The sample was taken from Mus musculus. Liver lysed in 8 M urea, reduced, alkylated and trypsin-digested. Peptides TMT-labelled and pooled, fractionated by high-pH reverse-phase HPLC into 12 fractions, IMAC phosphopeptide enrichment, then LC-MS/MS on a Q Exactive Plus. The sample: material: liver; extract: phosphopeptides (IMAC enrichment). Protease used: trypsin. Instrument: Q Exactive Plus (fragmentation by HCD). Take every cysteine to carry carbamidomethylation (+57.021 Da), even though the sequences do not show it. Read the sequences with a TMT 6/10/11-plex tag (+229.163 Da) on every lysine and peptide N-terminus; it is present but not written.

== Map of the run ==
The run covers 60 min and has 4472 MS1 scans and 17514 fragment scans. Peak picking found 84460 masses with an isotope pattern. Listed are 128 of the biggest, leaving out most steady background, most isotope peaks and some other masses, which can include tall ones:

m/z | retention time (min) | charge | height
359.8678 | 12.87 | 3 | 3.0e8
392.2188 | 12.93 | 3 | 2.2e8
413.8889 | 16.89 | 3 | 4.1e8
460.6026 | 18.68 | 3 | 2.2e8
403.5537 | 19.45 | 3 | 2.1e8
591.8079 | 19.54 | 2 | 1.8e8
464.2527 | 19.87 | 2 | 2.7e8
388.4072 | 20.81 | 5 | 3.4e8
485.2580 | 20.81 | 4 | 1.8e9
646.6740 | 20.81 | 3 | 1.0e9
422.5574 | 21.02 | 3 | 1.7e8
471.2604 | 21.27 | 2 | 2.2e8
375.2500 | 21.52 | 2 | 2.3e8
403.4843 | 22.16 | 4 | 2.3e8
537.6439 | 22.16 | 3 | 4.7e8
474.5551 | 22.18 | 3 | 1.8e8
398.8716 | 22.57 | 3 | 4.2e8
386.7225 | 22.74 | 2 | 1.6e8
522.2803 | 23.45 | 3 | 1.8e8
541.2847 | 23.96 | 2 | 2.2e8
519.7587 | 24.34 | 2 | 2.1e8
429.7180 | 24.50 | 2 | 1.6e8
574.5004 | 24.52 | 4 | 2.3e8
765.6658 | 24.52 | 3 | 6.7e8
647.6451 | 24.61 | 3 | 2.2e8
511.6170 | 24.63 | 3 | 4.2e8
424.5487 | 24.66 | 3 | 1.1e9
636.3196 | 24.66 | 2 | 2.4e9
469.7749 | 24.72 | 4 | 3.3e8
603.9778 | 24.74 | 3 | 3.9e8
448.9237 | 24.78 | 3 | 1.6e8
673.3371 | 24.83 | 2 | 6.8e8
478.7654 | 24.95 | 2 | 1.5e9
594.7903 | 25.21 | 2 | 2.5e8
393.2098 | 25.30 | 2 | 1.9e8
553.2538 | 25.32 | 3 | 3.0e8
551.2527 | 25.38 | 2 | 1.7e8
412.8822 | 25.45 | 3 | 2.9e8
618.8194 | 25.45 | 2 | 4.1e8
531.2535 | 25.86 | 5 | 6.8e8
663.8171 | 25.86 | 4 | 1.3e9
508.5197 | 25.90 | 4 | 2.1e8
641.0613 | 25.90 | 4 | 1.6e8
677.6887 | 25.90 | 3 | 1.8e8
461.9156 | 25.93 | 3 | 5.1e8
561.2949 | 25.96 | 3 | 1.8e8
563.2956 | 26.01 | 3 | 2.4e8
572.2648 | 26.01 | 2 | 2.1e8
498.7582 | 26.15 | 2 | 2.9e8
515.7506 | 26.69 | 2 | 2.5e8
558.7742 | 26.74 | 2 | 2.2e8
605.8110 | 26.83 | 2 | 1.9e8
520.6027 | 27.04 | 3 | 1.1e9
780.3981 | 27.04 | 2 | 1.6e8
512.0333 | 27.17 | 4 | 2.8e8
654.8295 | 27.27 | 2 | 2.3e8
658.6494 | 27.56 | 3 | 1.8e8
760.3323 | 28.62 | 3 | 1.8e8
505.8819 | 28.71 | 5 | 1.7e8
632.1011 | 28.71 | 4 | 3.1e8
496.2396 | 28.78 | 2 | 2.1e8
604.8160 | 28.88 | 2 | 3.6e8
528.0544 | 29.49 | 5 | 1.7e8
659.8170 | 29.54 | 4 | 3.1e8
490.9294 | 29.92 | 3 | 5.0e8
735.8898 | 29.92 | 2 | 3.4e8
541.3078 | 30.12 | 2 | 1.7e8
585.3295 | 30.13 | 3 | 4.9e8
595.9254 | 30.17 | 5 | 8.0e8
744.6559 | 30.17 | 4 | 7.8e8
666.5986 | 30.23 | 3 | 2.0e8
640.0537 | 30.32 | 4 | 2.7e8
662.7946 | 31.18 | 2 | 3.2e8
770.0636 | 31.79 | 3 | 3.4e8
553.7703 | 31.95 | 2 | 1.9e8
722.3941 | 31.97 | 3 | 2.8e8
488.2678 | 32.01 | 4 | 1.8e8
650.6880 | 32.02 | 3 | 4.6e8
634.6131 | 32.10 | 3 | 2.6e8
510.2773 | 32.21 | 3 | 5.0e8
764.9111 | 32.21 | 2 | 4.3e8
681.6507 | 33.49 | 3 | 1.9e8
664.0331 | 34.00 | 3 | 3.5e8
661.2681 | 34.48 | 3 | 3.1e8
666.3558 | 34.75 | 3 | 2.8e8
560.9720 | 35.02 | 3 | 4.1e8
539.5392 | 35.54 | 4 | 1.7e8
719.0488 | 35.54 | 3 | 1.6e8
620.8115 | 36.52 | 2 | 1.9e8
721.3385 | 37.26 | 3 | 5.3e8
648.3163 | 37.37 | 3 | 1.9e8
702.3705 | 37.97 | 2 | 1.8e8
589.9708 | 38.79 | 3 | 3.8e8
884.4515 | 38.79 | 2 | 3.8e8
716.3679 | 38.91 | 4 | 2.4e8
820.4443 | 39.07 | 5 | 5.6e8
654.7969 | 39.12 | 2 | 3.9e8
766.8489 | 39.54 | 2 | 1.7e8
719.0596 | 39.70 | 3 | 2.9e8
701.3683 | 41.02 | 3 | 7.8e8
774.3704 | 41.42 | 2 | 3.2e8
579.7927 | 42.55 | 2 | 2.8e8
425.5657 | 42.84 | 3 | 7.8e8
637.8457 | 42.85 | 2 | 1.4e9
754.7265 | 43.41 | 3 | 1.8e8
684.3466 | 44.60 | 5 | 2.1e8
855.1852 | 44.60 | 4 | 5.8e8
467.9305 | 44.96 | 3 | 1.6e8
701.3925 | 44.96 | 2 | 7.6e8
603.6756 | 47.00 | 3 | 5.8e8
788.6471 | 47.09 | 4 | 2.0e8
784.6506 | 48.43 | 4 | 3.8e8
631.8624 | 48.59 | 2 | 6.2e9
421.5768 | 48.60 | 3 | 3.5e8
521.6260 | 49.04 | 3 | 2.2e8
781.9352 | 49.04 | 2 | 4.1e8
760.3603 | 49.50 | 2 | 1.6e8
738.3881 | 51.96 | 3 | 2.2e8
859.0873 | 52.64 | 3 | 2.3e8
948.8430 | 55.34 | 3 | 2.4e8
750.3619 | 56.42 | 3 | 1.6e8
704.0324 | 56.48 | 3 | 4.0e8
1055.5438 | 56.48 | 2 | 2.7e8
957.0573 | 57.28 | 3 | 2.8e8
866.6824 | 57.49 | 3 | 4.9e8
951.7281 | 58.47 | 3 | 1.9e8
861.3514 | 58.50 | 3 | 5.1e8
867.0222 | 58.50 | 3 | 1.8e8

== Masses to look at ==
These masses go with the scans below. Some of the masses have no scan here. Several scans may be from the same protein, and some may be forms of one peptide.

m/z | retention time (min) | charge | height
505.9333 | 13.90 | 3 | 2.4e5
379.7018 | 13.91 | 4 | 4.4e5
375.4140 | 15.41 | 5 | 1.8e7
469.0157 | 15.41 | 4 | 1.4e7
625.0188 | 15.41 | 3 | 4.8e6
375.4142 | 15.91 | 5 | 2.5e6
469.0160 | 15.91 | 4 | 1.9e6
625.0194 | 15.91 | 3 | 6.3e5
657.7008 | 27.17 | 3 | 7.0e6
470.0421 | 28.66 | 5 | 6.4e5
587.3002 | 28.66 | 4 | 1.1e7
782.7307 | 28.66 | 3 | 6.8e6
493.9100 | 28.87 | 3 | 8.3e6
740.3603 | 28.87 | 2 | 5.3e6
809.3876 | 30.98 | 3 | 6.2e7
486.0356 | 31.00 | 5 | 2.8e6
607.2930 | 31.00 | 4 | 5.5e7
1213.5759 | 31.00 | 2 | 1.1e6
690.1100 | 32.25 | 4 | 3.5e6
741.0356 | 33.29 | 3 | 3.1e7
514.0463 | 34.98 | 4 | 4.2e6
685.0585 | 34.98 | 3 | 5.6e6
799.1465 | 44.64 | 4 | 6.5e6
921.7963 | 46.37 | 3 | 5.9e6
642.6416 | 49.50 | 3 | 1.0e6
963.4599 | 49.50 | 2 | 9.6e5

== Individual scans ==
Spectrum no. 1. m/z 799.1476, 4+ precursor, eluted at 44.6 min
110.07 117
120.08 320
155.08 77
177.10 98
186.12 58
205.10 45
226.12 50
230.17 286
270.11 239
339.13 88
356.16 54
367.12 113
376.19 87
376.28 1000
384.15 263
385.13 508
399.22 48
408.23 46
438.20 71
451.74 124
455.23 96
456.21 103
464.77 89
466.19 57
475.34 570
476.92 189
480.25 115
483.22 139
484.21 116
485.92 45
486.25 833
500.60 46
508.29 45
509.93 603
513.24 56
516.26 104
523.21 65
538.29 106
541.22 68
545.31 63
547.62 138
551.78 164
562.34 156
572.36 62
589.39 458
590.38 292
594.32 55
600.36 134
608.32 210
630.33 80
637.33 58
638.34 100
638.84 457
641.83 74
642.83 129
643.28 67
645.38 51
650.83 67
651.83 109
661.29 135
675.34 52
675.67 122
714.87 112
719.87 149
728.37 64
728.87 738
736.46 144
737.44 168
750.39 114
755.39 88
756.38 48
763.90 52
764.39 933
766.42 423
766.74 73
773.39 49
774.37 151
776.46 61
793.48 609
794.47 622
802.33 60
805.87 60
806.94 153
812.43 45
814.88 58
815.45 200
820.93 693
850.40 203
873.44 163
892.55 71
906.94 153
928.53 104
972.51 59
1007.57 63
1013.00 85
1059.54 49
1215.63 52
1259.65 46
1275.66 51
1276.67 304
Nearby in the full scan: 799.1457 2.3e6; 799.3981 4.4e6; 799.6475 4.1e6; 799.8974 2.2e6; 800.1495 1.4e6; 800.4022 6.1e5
Fragment ions: 438.20: y13+++; 484.21: y10-NH3++; 230.17: cleaved tag
Hits:
1) GPPGPQGLPGQPGTAGEPGRDGNPGSDGQPGR (less likely, 20%)
2) SFCERFPEDGPELEEVLIQLAAADAR isolated at M+2 (less likely, 15%)

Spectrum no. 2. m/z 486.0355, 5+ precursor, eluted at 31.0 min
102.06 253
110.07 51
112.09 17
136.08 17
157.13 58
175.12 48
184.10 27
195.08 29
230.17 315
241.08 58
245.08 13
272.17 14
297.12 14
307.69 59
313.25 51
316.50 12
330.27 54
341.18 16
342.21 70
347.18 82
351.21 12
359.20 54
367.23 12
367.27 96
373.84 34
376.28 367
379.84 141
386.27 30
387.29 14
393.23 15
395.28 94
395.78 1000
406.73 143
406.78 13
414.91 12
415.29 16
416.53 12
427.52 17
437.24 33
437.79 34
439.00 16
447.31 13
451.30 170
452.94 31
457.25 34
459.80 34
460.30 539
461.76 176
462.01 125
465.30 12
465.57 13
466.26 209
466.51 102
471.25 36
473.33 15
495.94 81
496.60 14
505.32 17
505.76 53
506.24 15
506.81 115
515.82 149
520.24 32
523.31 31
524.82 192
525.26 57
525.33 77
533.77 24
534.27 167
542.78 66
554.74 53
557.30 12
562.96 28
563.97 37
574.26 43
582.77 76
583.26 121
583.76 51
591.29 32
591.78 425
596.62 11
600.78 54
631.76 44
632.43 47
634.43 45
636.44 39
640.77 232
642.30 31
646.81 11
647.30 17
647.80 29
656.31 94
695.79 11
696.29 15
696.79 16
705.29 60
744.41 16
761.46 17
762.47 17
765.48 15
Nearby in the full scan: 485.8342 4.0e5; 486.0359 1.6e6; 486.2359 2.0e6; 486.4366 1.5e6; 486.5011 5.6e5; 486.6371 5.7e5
Fragment ions: 376.28: y1; 367.27: y2++; 395.78: y3++; 460.30: y4++; 524.82: y5++; 506.24: y9+++; 386.27: b1; 307.69: b3++; 520.24: b6++; 451.30: y4-H2O++; 515.82: y5-H2O++; 342.21: b4-H3PO4++; 406.73: b5-H3PO4++; 471.25: b6-H3PO4++; 554.74: b7-H3PO4++; 583.26: b8-H3PO4++; 640.77: b9-H3PO4++; 705.29: b10-H3PO4++; 245.08: int. DE; 387.29: int. GK-CO; 415.29: int. GK; 102.06: immonium E; 112.09: immonium R-NH3; 230.17: cleaved tag
Hits:
1) RVES(+79.97)EES(+79.97)GDEEGKK (almost certain, 99%)
Protein: Protein phosphatase 1 regulatory subunit 7 (Ppp1r7, Q3UM45)

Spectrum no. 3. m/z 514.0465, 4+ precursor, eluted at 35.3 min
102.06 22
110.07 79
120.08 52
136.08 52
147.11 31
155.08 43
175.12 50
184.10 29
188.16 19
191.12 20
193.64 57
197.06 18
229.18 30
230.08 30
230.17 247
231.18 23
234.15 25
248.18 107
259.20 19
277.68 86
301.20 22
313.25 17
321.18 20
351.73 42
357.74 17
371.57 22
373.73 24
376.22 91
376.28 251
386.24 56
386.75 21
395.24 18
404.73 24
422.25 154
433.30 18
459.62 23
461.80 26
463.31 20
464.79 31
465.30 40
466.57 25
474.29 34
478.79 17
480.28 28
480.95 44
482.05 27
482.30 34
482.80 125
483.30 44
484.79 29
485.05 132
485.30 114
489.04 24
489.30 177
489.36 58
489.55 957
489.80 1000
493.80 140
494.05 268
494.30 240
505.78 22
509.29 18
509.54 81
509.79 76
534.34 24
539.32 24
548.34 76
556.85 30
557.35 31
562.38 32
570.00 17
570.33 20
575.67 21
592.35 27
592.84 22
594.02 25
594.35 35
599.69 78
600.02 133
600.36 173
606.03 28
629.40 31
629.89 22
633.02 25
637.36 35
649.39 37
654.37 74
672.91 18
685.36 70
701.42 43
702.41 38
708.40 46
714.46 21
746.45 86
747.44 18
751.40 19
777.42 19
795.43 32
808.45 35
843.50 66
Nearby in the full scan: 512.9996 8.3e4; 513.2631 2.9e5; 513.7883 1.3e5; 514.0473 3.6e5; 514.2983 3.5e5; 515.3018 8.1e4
Fragment ions: 376.28: y1; 489.36: y2; 649.39: y3; 746.45: y4; 373.73: y4++; 843.50: y5; 422.25: y5++; 629.40: y7++; 672.91: y8++; 701.42: y9++; 193.64: b1++; 654.37: b8++; 277.68: b3-H3PO4++; 556.85: b7-H3PO4++; 489.55: precursor-H3PO4++++; 509.54: precursor-H2O++++; 509.79: precursor-NH3++++; 230.17: cleaved tag; 489.80: precursor-H3PO4++++ iso1
Hits:
1) RVS(+79.97)GSGKPPCLK (more likely than not, 80%)
2) RVSGS(+79.97)GKPPCLK (less likely, 15%)
Protein: Mitochondrial tumor suppressor 1 (Mtus1, F6Q593)

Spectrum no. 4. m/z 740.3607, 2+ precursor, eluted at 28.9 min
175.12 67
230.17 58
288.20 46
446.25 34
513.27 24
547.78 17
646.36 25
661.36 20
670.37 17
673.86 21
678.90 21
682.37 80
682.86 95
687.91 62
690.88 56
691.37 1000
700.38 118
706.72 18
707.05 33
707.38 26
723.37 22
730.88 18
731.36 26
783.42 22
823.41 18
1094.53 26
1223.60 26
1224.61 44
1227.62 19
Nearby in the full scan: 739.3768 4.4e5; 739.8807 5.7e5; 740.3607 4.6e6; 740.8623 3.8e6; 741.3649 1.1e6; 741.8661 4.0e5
Fragment ions: 175.12: y1; 288.20: y2; 446.25: b2; 646.36: b4; 783.42: b5; 513.27: b7++; 823.41: y7-H3PO4; 547.78: b8-H3PO4++; 691.37: precursor-H3PO4++; 731.36: precursor-H2O++; 230.17: cleaved tag
Hits:
1) SELSHQNS(+79.97)LR (almost certain, 99%)
Protein: ATP-sensitive inward rectifier potassium channel 8 (Kcnj8, P97794)

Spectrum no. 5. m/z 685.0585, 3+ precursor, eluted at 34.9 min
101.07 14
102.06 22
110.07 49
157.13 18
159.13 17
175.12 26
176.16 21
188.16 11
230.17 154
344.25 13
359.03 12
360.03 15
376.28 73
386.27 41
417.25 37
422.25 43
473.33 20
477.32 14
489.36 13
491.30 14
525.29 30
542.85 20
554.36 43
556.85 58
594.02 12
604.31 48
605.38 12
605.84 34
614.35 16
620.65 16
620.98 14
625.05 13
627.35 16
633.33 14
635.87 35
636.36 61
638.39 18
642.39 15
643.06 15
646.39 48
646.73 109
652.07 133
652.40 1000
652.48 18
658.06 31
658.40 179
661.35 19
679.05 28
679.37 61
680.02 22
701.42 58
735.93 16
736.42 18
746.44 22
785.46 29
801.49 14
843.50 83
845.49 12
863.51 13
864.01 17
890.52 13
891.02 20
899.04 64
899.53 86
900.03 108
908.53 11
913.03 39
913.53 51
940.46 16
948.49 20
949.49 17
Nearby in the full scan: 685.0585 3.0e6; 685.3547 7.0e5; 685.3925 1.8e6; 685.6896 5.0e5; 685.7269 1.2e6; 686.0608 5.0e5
Fragment ions: 376.28: y1; 489.36: y2; 746.44: y4; 843.50: y5; 422.25: y5++; 701.42: y9++; 386.27: b1; 605.84: b7++; 735.93: y10-H3PO4++; 785.46: y11-H3PO4++; 554.36: b3-H3PO4; 556.85: b7-H3PO4++; 605.38: b8-H3PO4++; 652.40: precursor-H3PO4+++; 679.05: precursor-H2O+++; 230.17: cleaved tag; 736.42: y10-H3PO4++ iso1
Hits:
1) RVS(+79.97)GSGKPPCLK (highly likely, 90%)
2) RVSGS(+79.97)GKPPCLK (less likely, 10%)
Protein: Mitochondrial tumor suppressor 1 (Mtus1, F6Q593)

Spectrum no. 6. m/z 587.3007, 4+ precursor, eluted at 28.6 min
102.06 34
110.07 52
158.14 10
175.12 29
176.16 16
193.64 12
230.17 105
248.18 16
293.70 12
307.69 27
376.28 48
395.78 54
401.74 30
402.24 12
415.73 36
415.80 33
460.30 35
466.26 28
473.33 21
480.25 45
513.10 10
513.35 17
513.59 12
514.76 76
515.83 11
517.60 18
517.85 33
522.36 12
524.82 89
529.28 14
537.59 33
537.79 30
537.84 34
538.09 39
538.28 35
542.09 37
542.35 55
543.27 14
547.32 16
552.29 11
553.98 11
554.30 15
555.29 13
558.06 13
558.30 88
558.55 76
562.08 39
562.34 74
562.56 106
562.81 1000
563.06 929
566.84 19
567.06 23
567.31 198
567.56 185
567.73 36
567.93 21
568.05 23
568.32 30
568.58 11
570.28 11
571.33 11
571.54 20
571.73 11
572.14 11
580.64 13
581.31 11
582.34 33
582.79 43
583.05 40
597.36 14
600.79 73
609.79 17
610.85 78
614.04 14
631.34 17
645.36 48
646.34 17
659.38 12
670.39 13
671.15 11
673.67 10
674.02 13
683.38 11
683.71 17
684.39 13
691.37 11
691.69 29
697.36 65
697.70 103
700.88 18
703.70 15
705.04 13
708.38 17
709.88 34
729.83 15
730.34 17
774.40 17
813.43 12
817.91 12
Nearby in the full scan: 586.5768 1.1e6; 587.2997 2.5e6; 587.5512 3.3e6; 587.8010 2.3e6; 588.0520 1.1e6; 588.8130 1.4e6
Against scan 2, this peptide measures about 79.97 Da lighter. Shared peaks include scan 2's b3++, y1, y3++, y4++ and y5++. Shifted by that mass, divided by the ion's charge: scan 2's b6++ to 480.25.
Fragment ions: 376.28: y1; 395.78: y3++; 460.30: y4++; 524.82: y5++; 582.34: y6++; 610.85: y7++; 193.64: b1++; 307.69: b3++; 415.73: b5++; 480.25: b6++; 645.36: y8-H3PO4++; 709.88: y9-H3PO4++; 774.40: y10-H3PO4++; 817.91: y11-H3PO4++; 597.36: b3-NH3; 684.39: b4-NH3; 813.43: b5-NH3; 514.76: b7-H3PO4++; 600.79: b9-H3PO4++; 729.83: b11-H3PO4++; 562.81: precursor-H3PO4++++; 582.79: precursor-H2O++++; 583.05: precursor-NH3++++; 102.06: immonium E; 230.17: cleaved tag; 563.06: precursor-H3PO4++++ iso1
Hits:
1) RVESEES(+79.97)GDEEGKK (almost certain, 99%)
Protein: Protein phosphatase 1 regulatory subunit 7 (Ppp1r7, Q3UM45)

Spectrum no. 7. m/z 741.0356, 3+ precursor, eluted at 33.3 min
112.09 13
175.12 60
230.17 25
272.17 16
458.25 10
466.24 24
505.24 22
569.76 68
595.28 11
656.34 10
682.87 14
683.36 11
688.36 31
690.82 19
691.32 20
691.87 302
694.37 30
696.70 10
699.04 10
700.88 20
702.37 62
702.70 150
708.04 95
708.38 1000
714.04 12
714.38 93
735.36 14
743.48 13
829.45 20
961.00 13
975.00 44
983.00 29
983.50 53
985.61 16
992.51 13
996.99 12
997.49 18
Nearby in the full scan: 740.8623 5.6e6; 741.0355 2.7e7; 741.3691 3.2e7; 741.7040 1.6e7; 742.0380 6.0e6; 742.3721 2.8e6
Fragment ions: 175.12: y1; 466.24: y3; 595.28: y4; 505.24: y7++; 569.76: y8++; 690.82: y10++; 743.48: b3-H3PO4; 985.61: b5-H3PO4; 829.45: b10-H3PO4++; 975.00: b12-H3PO4++; 708.38: precursor-H3PO4+++; 735.36: precursor-NH3+++; 112.09: immonium R-NH3; 230.17: cleaved tag; 691.32: y10++ iso1
Hits:
1) SKS(+79.97)IEEREEEYQR (about even, 60%)
2) S(+79.97)KSIEEREEEYQR (about even, 40%)
Protein: R3H domain-containing protein 2 (R3hdm2, Q80TM6) (or a close relative)

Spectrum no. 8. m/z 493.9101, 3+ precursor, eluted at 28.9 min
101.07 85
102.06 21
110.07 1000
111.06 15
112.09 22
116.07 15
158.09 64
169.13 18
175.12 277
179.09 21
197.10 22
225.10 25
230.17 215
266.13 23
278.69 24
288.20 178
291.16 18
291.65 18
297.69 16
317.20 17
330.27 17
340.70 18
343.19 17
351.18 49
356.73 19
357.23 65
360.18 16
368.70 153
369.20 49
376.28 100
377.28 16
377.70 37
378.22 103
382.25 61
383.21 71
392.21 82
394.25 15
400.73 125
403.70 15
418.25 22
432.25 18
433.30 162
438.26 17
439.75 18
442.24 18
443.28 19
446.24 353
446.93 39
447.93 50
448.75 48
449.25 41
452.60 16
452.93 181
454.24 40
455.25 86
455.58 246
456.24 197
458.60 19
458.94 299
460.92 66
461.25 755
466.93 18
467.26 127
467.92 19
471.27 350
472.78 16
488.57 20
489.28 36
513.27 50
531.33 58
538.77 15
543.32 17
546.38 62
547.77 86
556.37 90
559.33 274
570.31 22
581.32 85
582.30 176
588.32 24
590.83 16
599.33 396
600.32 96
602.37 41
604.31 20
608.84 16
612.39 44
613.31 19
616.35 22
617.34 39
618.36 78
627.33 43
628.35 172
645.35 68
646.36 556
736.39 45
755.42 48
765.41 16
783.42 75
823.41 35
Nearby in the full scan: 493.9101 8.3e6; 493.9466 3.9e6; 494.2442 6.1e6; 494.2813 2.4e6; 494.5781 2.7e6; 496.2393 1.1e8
The same neutral mass as scan 4, at another charge and at about the same time. Shared peaks include that scan's b2, b4, b5, b7++, y1 and y2.
Fragment ions: 175.12: y1; 288.20: y2; 317.20: b1; 446.24: b2; 559.33: b3; 646.36: b4; 783.42: b5; 392.21: b5++; 456.24: b6++; 513.27: b7++; 158.09: y1-NH3; 357.23: y3-H3PO4; 471.27: y4-H3PO4; 599.33: y5-H3PO4; 736.39: y6-H3PO4; 368.70: y6-H3PO4++; 823.41: y7-H3PO4; 628.35: b4-H2O; 765.41: b5-H2O; 383.21: b5-H2O++; 547.77: b8-H3PO4++; 418.25: a2; 531.33: a3; 618.36: a4; 755.42: a5; 461.25: precursor-H3PO4+++; 197.10: int. SH-CO; 225.10: int. SH; 266.13: int. HQ; 101.07: immonium Q; 102.06: immonium E; 110.07: immonium H; 112.09: immonium R-NH3; 230.17: cleaved tag
Hits:
1) SELSHQNS(+79.97)LR (almost certain, 99%)
Protein: ATP-sensitive inward rectifier potassium channel 8 (Kcnj8, P97794)

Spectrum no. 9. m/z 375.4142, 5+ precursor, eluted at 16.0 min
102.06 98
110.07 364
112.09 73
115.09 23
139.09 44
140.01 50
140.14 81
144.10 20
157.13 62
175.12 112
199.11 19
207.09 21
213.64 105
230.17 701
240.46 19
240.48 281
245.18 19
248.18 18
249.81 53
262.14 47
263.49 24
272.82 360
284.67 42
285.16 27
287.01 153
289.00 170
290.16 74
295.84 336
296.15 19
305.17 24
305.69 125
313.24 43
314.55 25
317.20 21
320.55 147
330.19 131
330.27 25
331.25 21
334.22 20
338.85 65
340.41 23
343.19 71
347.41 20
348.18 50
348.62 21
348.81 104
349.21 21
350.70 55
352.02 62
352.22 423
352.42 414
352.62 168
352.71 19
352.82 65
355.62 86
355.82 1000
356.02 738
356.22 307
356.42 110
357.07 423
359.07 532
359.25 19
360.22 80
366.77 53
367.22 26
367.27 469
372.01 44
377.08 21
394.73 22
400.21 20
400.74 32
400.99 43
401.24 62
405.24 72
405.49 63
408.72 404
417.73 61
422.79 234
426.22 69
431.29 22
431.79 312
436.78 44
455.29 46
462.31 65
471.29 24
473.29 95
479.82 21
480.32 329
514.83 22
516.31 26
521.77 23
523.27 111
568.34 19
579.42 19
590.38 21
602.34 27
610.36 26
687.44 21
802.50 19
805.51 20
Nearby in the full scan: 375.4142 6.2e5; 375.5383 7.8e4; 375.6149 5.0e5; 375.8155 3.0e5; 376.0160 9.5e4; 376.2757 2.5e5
Fragment ions: 367.27: y2++; 245.18: y2+++; 431.79: y3++; 480.32: y4++; 320.55: y4+++; 317.20: b1; 610.36: b3; 305.69: b3++; 249.81: b4+++; 359.25: y1-NH3; 422.79: y3-H2O++; 514.83: y5-H3PO4++; 408.72: b5-H3PO4++; 521.77: b7-H3PO4++; 355.82: precursor-H3PO4^5; 102.06: immonium E; 110.07: immonium H; 112.09: immonium R-NH3; 230.17: cleaved tag; 356.02: precursor-H3PO4^5 iso1; 356.22: precursor-H3PO4^5 iso2; 356.42: precursor-H3PO4^5 iso3
Hits:
1) SHRHS(+79.97)PEKK (highly likely, 95%)
Protein: Corepressor interacting with RBPJ 1 (Cir1, Q9DA19)

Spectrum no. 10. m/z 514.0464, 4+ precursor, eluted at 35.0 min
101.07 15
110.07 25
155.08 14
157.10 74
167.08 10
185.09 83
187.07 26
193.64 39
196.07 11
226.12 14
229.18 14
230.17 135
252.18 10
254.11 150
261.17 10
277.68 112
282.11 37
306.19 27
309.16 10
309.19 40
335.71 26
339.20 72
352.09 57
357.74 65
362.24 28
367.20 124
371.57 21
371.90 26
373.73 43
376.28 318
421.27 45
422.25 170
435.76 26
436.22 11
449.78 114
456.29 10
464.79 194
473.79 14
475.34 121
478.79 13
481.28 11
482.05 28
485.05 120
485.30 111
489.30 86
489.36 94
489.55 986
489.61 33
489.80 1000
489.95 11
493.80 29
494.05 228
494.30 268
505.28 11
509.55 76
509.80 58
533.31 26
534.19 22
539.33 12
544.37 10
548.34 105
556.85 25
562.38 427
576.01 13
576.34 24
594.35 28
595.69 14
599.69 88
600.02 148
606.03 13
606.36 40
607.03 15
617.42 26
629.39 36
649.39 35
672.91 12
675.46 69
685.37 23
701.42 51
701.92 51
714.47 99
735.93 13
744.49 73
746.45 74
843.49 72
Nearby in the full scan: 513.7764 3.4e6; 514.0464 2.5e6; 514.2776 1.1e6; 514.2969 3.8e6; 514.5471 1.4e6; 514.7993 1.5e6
Same neutral mass as scan 5, at another charge and at about the same time. Recurring here: that scan's y1, y2, y4, y5, y5++ and y9++.
Fragment ions: 376.28: y1; 489.36: y2; 649.39: y3; 746.45: y4; 373.73: y4++; 843.49: y5; 422.25: y5++; 629.39: y7++; 672.91: y8++; 701.42: y9++; 193.64: b1++; 735.93: y10-H3PO4++; 277.68: b3-H3PO4++; 306.19: b4-H3PO4++; 556.85: b7-H3PO4++; 489.55: precursor-H3PO4++++; 509.55: precursor-H2O++++; 509.80: precursor-NH3++++; 230.17: cleaved tag; 489.80: precursor-H3PO4++++ iso1; 701.92: y9++ iso1
Hits:
1) RVS(+79.97)GSGKPPCLK (almost certain, 98%)
Protein: Mitochondrial tumor suppressor 1 (Mtus1, F6Q593)

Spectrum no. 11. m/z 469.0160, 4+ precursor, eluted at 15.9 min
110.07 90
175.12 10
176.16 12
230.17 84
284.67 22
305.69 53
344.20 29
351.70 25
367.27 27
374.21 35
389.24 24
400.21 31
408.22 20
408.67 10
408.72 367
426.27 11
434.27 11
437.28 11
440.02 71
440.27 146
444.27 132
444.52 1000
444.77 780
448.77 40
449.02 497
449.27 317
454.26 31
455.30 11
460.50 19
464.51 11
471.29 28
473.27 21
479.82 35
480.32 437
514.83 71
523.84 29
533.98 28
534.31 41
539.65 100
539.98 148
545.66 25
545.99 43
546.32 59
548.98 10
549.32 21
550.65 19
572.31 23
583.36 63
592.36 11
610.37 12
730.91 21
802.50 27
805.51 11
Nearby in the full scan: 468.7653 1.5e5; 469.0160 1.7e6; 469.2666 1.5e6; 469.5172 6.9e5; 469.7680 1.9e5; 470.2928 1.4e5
The same neutral mass as scan 9, in a different charge state and at about the same time. Shared peaks include scan 9's b3, b3++, y2++ and y4++.
Fragment ions: 367.27: y2++; 480.32: y4++; 454.26: b2; 610.37: b3; 305.69: b3++; 374.21: b4++; 514.83: y5-H3PO4++; 583.36: y6-H3PO4++; 408.72: b5-H3PO4++; 426.27: a2; 444.52: precursor-H3PO4++++; 464.51: precursor-H2O++++; 110.07: immonium H; 230.17: cleaved tag; 444.77: precursor-H3PO4++++ iso1
Hits:
1) SHRHS(+79.97)PEKK (almost certain, 99%)
Protein: Corepressor interacting with RBPJ 1 (Cir1, Q9DA19)

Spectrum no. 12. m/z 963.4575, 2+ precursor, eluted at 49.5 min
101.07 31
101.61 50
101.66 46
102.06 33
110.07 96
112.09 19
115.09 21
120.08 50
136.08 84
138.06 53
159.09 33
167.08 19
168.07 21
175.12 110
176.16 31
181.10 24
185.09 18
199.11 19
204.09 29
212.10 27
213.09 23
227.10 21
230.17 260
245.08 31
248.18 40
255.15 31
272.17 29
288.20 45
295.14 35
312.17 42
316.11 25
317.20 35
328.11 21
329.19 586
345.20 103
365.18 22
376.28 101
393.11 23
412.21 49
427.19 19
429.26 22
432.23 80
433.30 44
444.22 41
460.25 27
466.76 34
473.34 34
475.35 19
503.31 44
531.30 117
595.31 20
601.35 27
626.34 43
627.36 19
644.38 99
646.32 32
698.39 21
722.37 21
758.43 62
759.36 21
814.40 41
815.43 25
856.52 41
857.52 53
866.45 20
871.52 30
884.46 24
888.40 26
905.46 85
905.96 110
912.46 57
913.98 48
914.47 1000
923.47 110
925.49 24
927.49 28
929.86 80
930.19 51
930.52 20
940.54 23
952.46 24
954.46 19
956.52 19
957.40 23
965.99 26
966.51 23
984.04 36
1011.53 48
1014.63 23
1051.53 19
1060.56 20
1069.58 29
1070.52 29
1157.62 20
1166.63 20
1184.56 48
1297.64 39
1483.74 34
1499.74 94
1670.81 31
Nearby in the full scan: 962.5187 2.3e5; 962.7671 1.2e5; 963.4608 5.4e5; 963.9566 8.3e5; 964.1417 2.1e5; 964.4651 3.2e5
Fragment ions: 175.12: y1; 272.17: y2; 329.19: y3; 444.22: y4; 759.36: y7; 888.40: y8; 345.20: b1; 432.23: b2; 531.30: b3; 644.38: b4; 758.43: b5; 255.15: y2-NH3; 312.17: y3-NH3; 427.19: y4-NH3; 1070.52: y10-H3PO4; 1184.56: y11-H3PO4; 1297.64: y12-H3PO4; 1483.74: y14-H3PO4; 940.54: b7-H3PO4; 1069.58: b8-H3PO4; 1499.74: b12-H3PO4; 317.20: a1; 503.31: a3; 914.47: precursor-H3PO4++; 954.46: precursor-H2O++; 245.08: int. ED; 102.06: immonium E; 112.09: immonium R-NH3; 230.17: cleaved tag
Hits:
1) DSVINLS(+79.97)ESVEDGPR (almost certain, 99%)
Protein: Alpha-mannosidase 2 (Man2a1, P27046)

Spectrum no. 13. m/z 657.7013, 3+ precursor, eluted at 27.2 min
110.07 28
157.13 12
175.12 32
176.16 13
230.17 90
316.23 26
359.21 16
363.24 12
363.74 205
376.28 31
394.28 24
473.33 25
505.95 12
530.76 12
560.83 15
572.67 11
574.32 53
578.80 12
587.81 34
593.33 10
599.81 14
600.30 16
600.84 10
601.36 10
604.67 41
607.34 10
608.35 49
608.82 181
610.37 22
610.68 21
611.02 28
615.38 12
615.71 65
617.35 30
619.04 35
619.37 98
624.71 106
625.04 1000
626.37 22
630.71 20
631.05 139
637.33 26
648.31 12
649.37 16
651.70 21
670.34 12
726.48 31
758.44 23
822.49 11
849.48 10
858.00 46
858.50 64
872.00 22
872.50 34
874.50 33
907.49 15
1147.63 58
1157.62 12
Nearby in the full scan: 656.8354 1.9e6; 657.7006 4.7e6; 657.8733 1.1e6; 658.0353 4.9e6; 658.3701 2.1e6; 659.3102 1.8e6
Fragment ions: 376.28: y1; 726.48: y4; 363.74: y4++; 359.21: b1; 617.35: y6-NH3++; 1147.63: b7-H3PO4; 574.32: b7-H3PO4++; 625.04: precursor-H3PO4+++; 651.70: precursor-H2O+++; 230.17: cleaved tag
Hits:
1) ESTSSKS(+79.97)PPRK (about even, 60%)
2) ES(+79.97)TSSKSPPRK (less likely, 10%)
3) ESTSS(+79.97)KSPPRK (less likely, 5%)
4) ESTS(+79.97)SKSPPRK (less likely, 5%)
Protein: General transcription factor II-I (Gtf2i, Q9ESZ8)

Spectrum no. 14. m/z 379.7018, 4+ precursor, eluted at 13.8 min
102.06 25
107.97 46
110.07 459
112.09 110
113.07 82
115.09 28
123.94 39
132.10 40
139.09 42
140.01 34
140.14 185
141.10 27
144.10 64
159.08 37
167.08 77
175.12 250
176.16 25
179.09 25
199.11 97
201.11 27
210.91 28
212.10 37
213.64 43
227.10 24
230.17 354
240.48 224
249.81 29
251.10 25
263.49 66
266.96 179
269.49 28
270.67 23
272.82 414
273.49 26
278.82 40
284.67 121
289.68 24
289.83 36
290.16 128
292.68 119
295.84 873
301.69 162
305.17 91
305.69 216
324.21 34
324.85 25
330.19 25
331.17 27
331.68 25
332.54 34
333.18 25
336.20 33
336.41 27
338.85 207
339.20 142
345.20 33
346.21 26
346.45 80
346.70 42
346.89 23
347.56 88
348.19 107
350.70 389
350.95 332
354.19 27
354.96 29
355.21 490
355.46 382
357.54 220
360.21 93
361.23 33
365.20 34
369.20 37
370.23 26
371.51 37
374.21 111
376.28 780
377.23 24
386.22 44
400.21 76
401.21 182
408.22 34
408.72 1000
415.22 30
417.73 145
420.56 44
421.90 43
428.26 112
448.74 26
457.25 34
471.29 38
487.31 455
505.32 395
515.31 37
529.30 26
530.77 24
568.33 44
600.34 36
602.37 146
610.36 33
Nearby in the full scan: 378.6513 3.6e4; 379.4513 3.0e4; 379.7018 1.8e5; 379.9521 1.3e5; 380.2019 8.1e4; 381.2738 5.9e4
Compared with scan 9, this peptide measures about 357.26 Da lighter. Shared peaks include that scan's b3, b3++ and b4+++. Moved by the same mass, divided by the ion's charge: scan 9's y4++ to 301.69 (y3++ here).
Fragment ions: 376.28: y1; 505.32: y2; 602.37: y3; 301.69: y3++; 610.36: b3; 305.69: b3++; 374.21: b4++; 249.81: b4+++; 487.31: y2-H2O; 292.68: y3-H2O++; 336.20: y4-H3PO4++; 408.72: b5-H3PO4++; 457.25: b6-H3PO4++; 355.21: precursor-H3PO4++++; 102.06: immonium E; 110.07: immonium H; 112.09: immonium R-NH3; 230.17: cleaved tag; 355.46: precursor-H3PO4++++ iso1
Hits:
1) SHRHS(+79.97)PEK (almost certain, 98%)
Protein: Corepressor interacting with RBPJ 1 (Cir1, Q9DA19)

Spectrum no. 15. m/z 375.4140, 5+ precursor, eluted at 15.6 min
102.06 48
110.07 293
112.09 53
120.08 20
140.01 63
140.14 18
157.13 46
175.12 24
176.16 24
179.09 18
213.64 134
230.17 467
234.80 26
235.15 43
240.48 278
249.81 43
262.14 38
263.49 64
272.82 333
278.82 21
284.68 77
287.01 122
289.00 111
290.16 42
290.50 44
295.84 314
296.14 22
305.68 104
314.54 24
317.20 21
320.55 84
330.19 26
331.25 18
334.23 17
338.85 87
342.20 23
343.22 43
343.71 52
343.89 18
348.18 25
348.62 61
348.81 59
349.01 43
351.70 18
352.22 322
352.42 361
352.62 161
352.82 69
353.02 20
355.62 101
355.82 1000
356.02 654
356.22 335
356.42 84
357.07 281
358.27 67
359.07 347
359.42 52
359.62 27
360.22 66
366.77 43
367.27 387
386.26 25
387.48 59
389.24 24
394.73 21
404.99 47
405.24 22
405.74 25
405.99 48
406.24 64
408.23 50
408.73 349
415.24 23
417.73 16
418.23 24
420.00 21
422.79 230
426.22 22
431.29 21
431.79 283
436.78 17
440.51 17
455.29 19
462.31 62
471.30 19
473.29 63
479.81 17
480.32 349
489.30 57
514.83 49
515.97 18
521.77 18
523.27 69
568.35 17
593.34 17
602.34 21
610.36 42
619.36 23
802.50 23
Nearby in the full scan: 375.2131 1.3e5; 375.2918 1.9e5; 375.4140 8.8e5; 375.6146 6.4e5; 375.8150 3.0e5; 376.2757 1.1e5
The same precursor as scan 9 and at about the same time. Shared peaks include that scan's b1, b3, b3++, b4+++, y2++, y3++, y4++ and y4+++.
Fragment ions: 367.27: y2++; 431.79: y3++; 480.32: y4++; 320.55: y4+++; 317.20: b1; 610.36: b3; 305.68: b3++; 249.81: b4+++; 358.27: y1-H2O; 422.79: y3-H2O++; 514.83: y5-H3PO4++; 593.34: b3-NH3; 408.73: b5-H3PO4++; 521.77: b7-H3PO4++; 355.82: precursor-H3PO4^5; 102.06: immonium E; 110.07: immonium H; 112.09: immonium R-NH3; 230.17: cleaved tag; 356.02: precursor-H3PO4^5 iso1; 356.22: precursor-H3PO4^5 iso2; 356.42: precursor-H3PO4^5 iso3
Hits:
1) SHRHS(+79.97)PEKK (almost certain, 99%)
Protein: Corepressor interacting with RBPJ 1 (Cir1, Q9DA19)

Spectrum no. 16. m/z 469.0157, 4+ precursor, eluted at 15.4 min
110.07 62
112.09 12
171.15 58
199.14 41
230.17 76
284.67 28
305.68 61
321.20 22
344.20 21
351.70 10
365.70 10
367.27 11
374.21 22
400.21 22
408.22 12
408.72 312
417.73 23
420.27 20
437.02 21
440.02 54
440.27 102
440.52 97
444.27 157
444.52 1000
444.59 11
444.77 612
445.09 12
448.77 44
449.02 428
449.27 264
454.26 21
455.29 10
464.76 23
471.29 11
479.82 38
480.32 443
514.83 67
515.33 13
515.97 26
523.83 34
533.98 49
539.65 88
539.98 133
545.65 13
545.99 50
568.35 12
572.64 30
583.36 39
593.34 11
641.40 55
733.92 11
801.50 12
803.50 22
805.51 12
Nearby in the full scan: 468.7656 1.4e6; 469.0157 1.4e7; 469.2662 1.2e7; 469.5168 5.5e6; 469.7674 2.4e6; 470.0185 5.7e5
Same neutral mass as scan 15, in a different charge state and at about the same time. Shared peaks include that scan's b3++, y2++ and y4++.
Fragment ions: 367.27: y2++; 480.32: y4++; 454.26: b2; 305.68: b3++; 374.21: b4++; 514.83: y5-H3PO4++; 583.36: y6-H3PO4++; 593.34: b3-NH3; 365.70: b4-NH3++; 408.72: b5-H3PO4++; 444.52: precursor-H3PO4++++; 464.76: precursor-NH3++++; 110.07: immonium H; 112.09: immonium R-NH3; 230.17: cleaved tag; 444.77: precursor-H3PO4++++ iso1
Hits:
1) SHRHS(+79.97)PEKK (almost certain, 99%)
Protein: Corepressor interacting with RBPJ 1 (Cir1, Q9DA19)

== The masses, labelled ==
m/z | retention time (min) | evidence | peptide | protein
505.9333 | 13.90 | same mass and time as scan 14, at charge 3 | SHRHS(+79.97)PEK | Cir1
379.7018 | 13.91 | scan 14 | SHRHS(+79.97)PEK | Cir1
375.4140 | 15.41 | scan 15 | SHRHS(+79.97)PEKK | Cir1
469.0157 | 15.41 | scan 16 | SHRHS(+79.97)PEKK | Cir1
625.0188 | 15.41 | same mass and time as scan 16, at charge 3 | SHRHS(+79.97)PEKK | Cir1
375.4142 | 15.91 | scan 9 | SHRHS(+79.97)PEKK | Cir1
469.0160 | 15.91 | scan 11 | SHRHS(+79.97)PEKK | Cir1
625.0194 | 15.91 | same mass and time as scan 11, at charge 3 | SHRHS(+79.97)PEKK | Cir1
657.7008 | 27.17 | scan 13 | ESTSSKS(+79.97)PPRK (site uncertain) | Gtf2i
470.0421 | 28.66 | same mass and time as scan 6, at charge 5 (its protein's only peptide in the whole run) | RVESEES(+79.97)GDEEGKK | Ppp1r7 (rests on one peptide)
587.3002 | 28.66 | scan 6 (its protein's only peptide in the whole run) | RVESEES(+79.97)GDEEGKK | Ppp1r7 (rests on one peptide)
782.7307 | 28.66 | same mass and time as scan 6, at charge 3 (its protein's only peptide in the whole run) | RVESEES(+79.97)GDEEGKK | Ppp1r7 (rests on one peptide)
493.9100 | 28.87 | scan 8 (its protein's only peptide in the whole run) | SELSHQNS(+79.97)LR | Kcnj8 (rests on one peptide)
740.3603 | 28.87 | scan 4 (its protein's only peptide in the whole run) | SELSHQNS(+79.97)LR | Kcnj8 (rests on one peptide)
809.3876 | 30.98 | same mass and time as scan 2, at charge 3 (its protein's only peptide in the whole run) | RVES(+79.97)EES(+79.97)GDEEGKK | Ppp1r7 (rests on one peptide)
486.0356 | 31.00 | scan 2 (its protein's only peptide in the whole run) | RVES(+79.97)EES(+79.97)GDEEGKK | Ppp1r7 (rests on one peptide)
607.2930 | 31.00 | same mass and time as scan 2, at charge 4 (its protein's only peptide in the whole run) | RVES(+79.97)EES(+79.97)GDEEGKK | Ppp1r7 (rests on one peptide)
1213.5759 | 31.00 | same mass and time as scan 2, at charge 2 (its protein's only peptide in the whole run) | RVES(+79.97)EES(+79.97)GDEEGKK | Ppp1r7 (rests on one peptide)
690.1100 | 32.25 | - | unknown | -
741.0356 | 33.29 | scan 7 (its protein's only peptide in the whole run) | SKS(+79.97)IEEREEEYQR (site uncertain) | R3hdm2 (or a close relative) (rests on one peptide)
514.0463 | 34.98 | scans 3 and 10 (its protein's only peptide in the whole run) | RVS(+79.97)GSGKPPCLK | Mtus1 (rests on one peptide)
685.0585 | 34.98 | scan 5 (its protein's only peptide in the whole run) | RVS(+79.97)GSGKPPCLK (site uncertain) | Mtus1 (rests on one peptide)
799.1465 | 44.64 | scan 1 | GPPGPQGLPGQPGTAGEPGRDGNPGSDGQPGR (only a guess) | -
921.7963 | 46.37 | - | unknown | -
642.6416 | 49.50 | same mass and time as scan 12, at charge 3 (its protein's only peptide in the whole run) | DSVINLS(+79.97)ESVEDGPR | Man2a1 (rests on one peptide)
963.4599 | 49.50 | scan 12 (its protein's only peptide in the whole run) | DSVINLS(+79.97)ESVEDGPR | Man2a1 (rests on one peptide)

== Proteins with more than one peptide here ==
- Scans 9, 11, 14, 15 and 16: 2 peptides of Corepressor interacting with RBPJ 1 (Cir1, Q9DA19). These scans cover residues 375-383 of its 450 residues.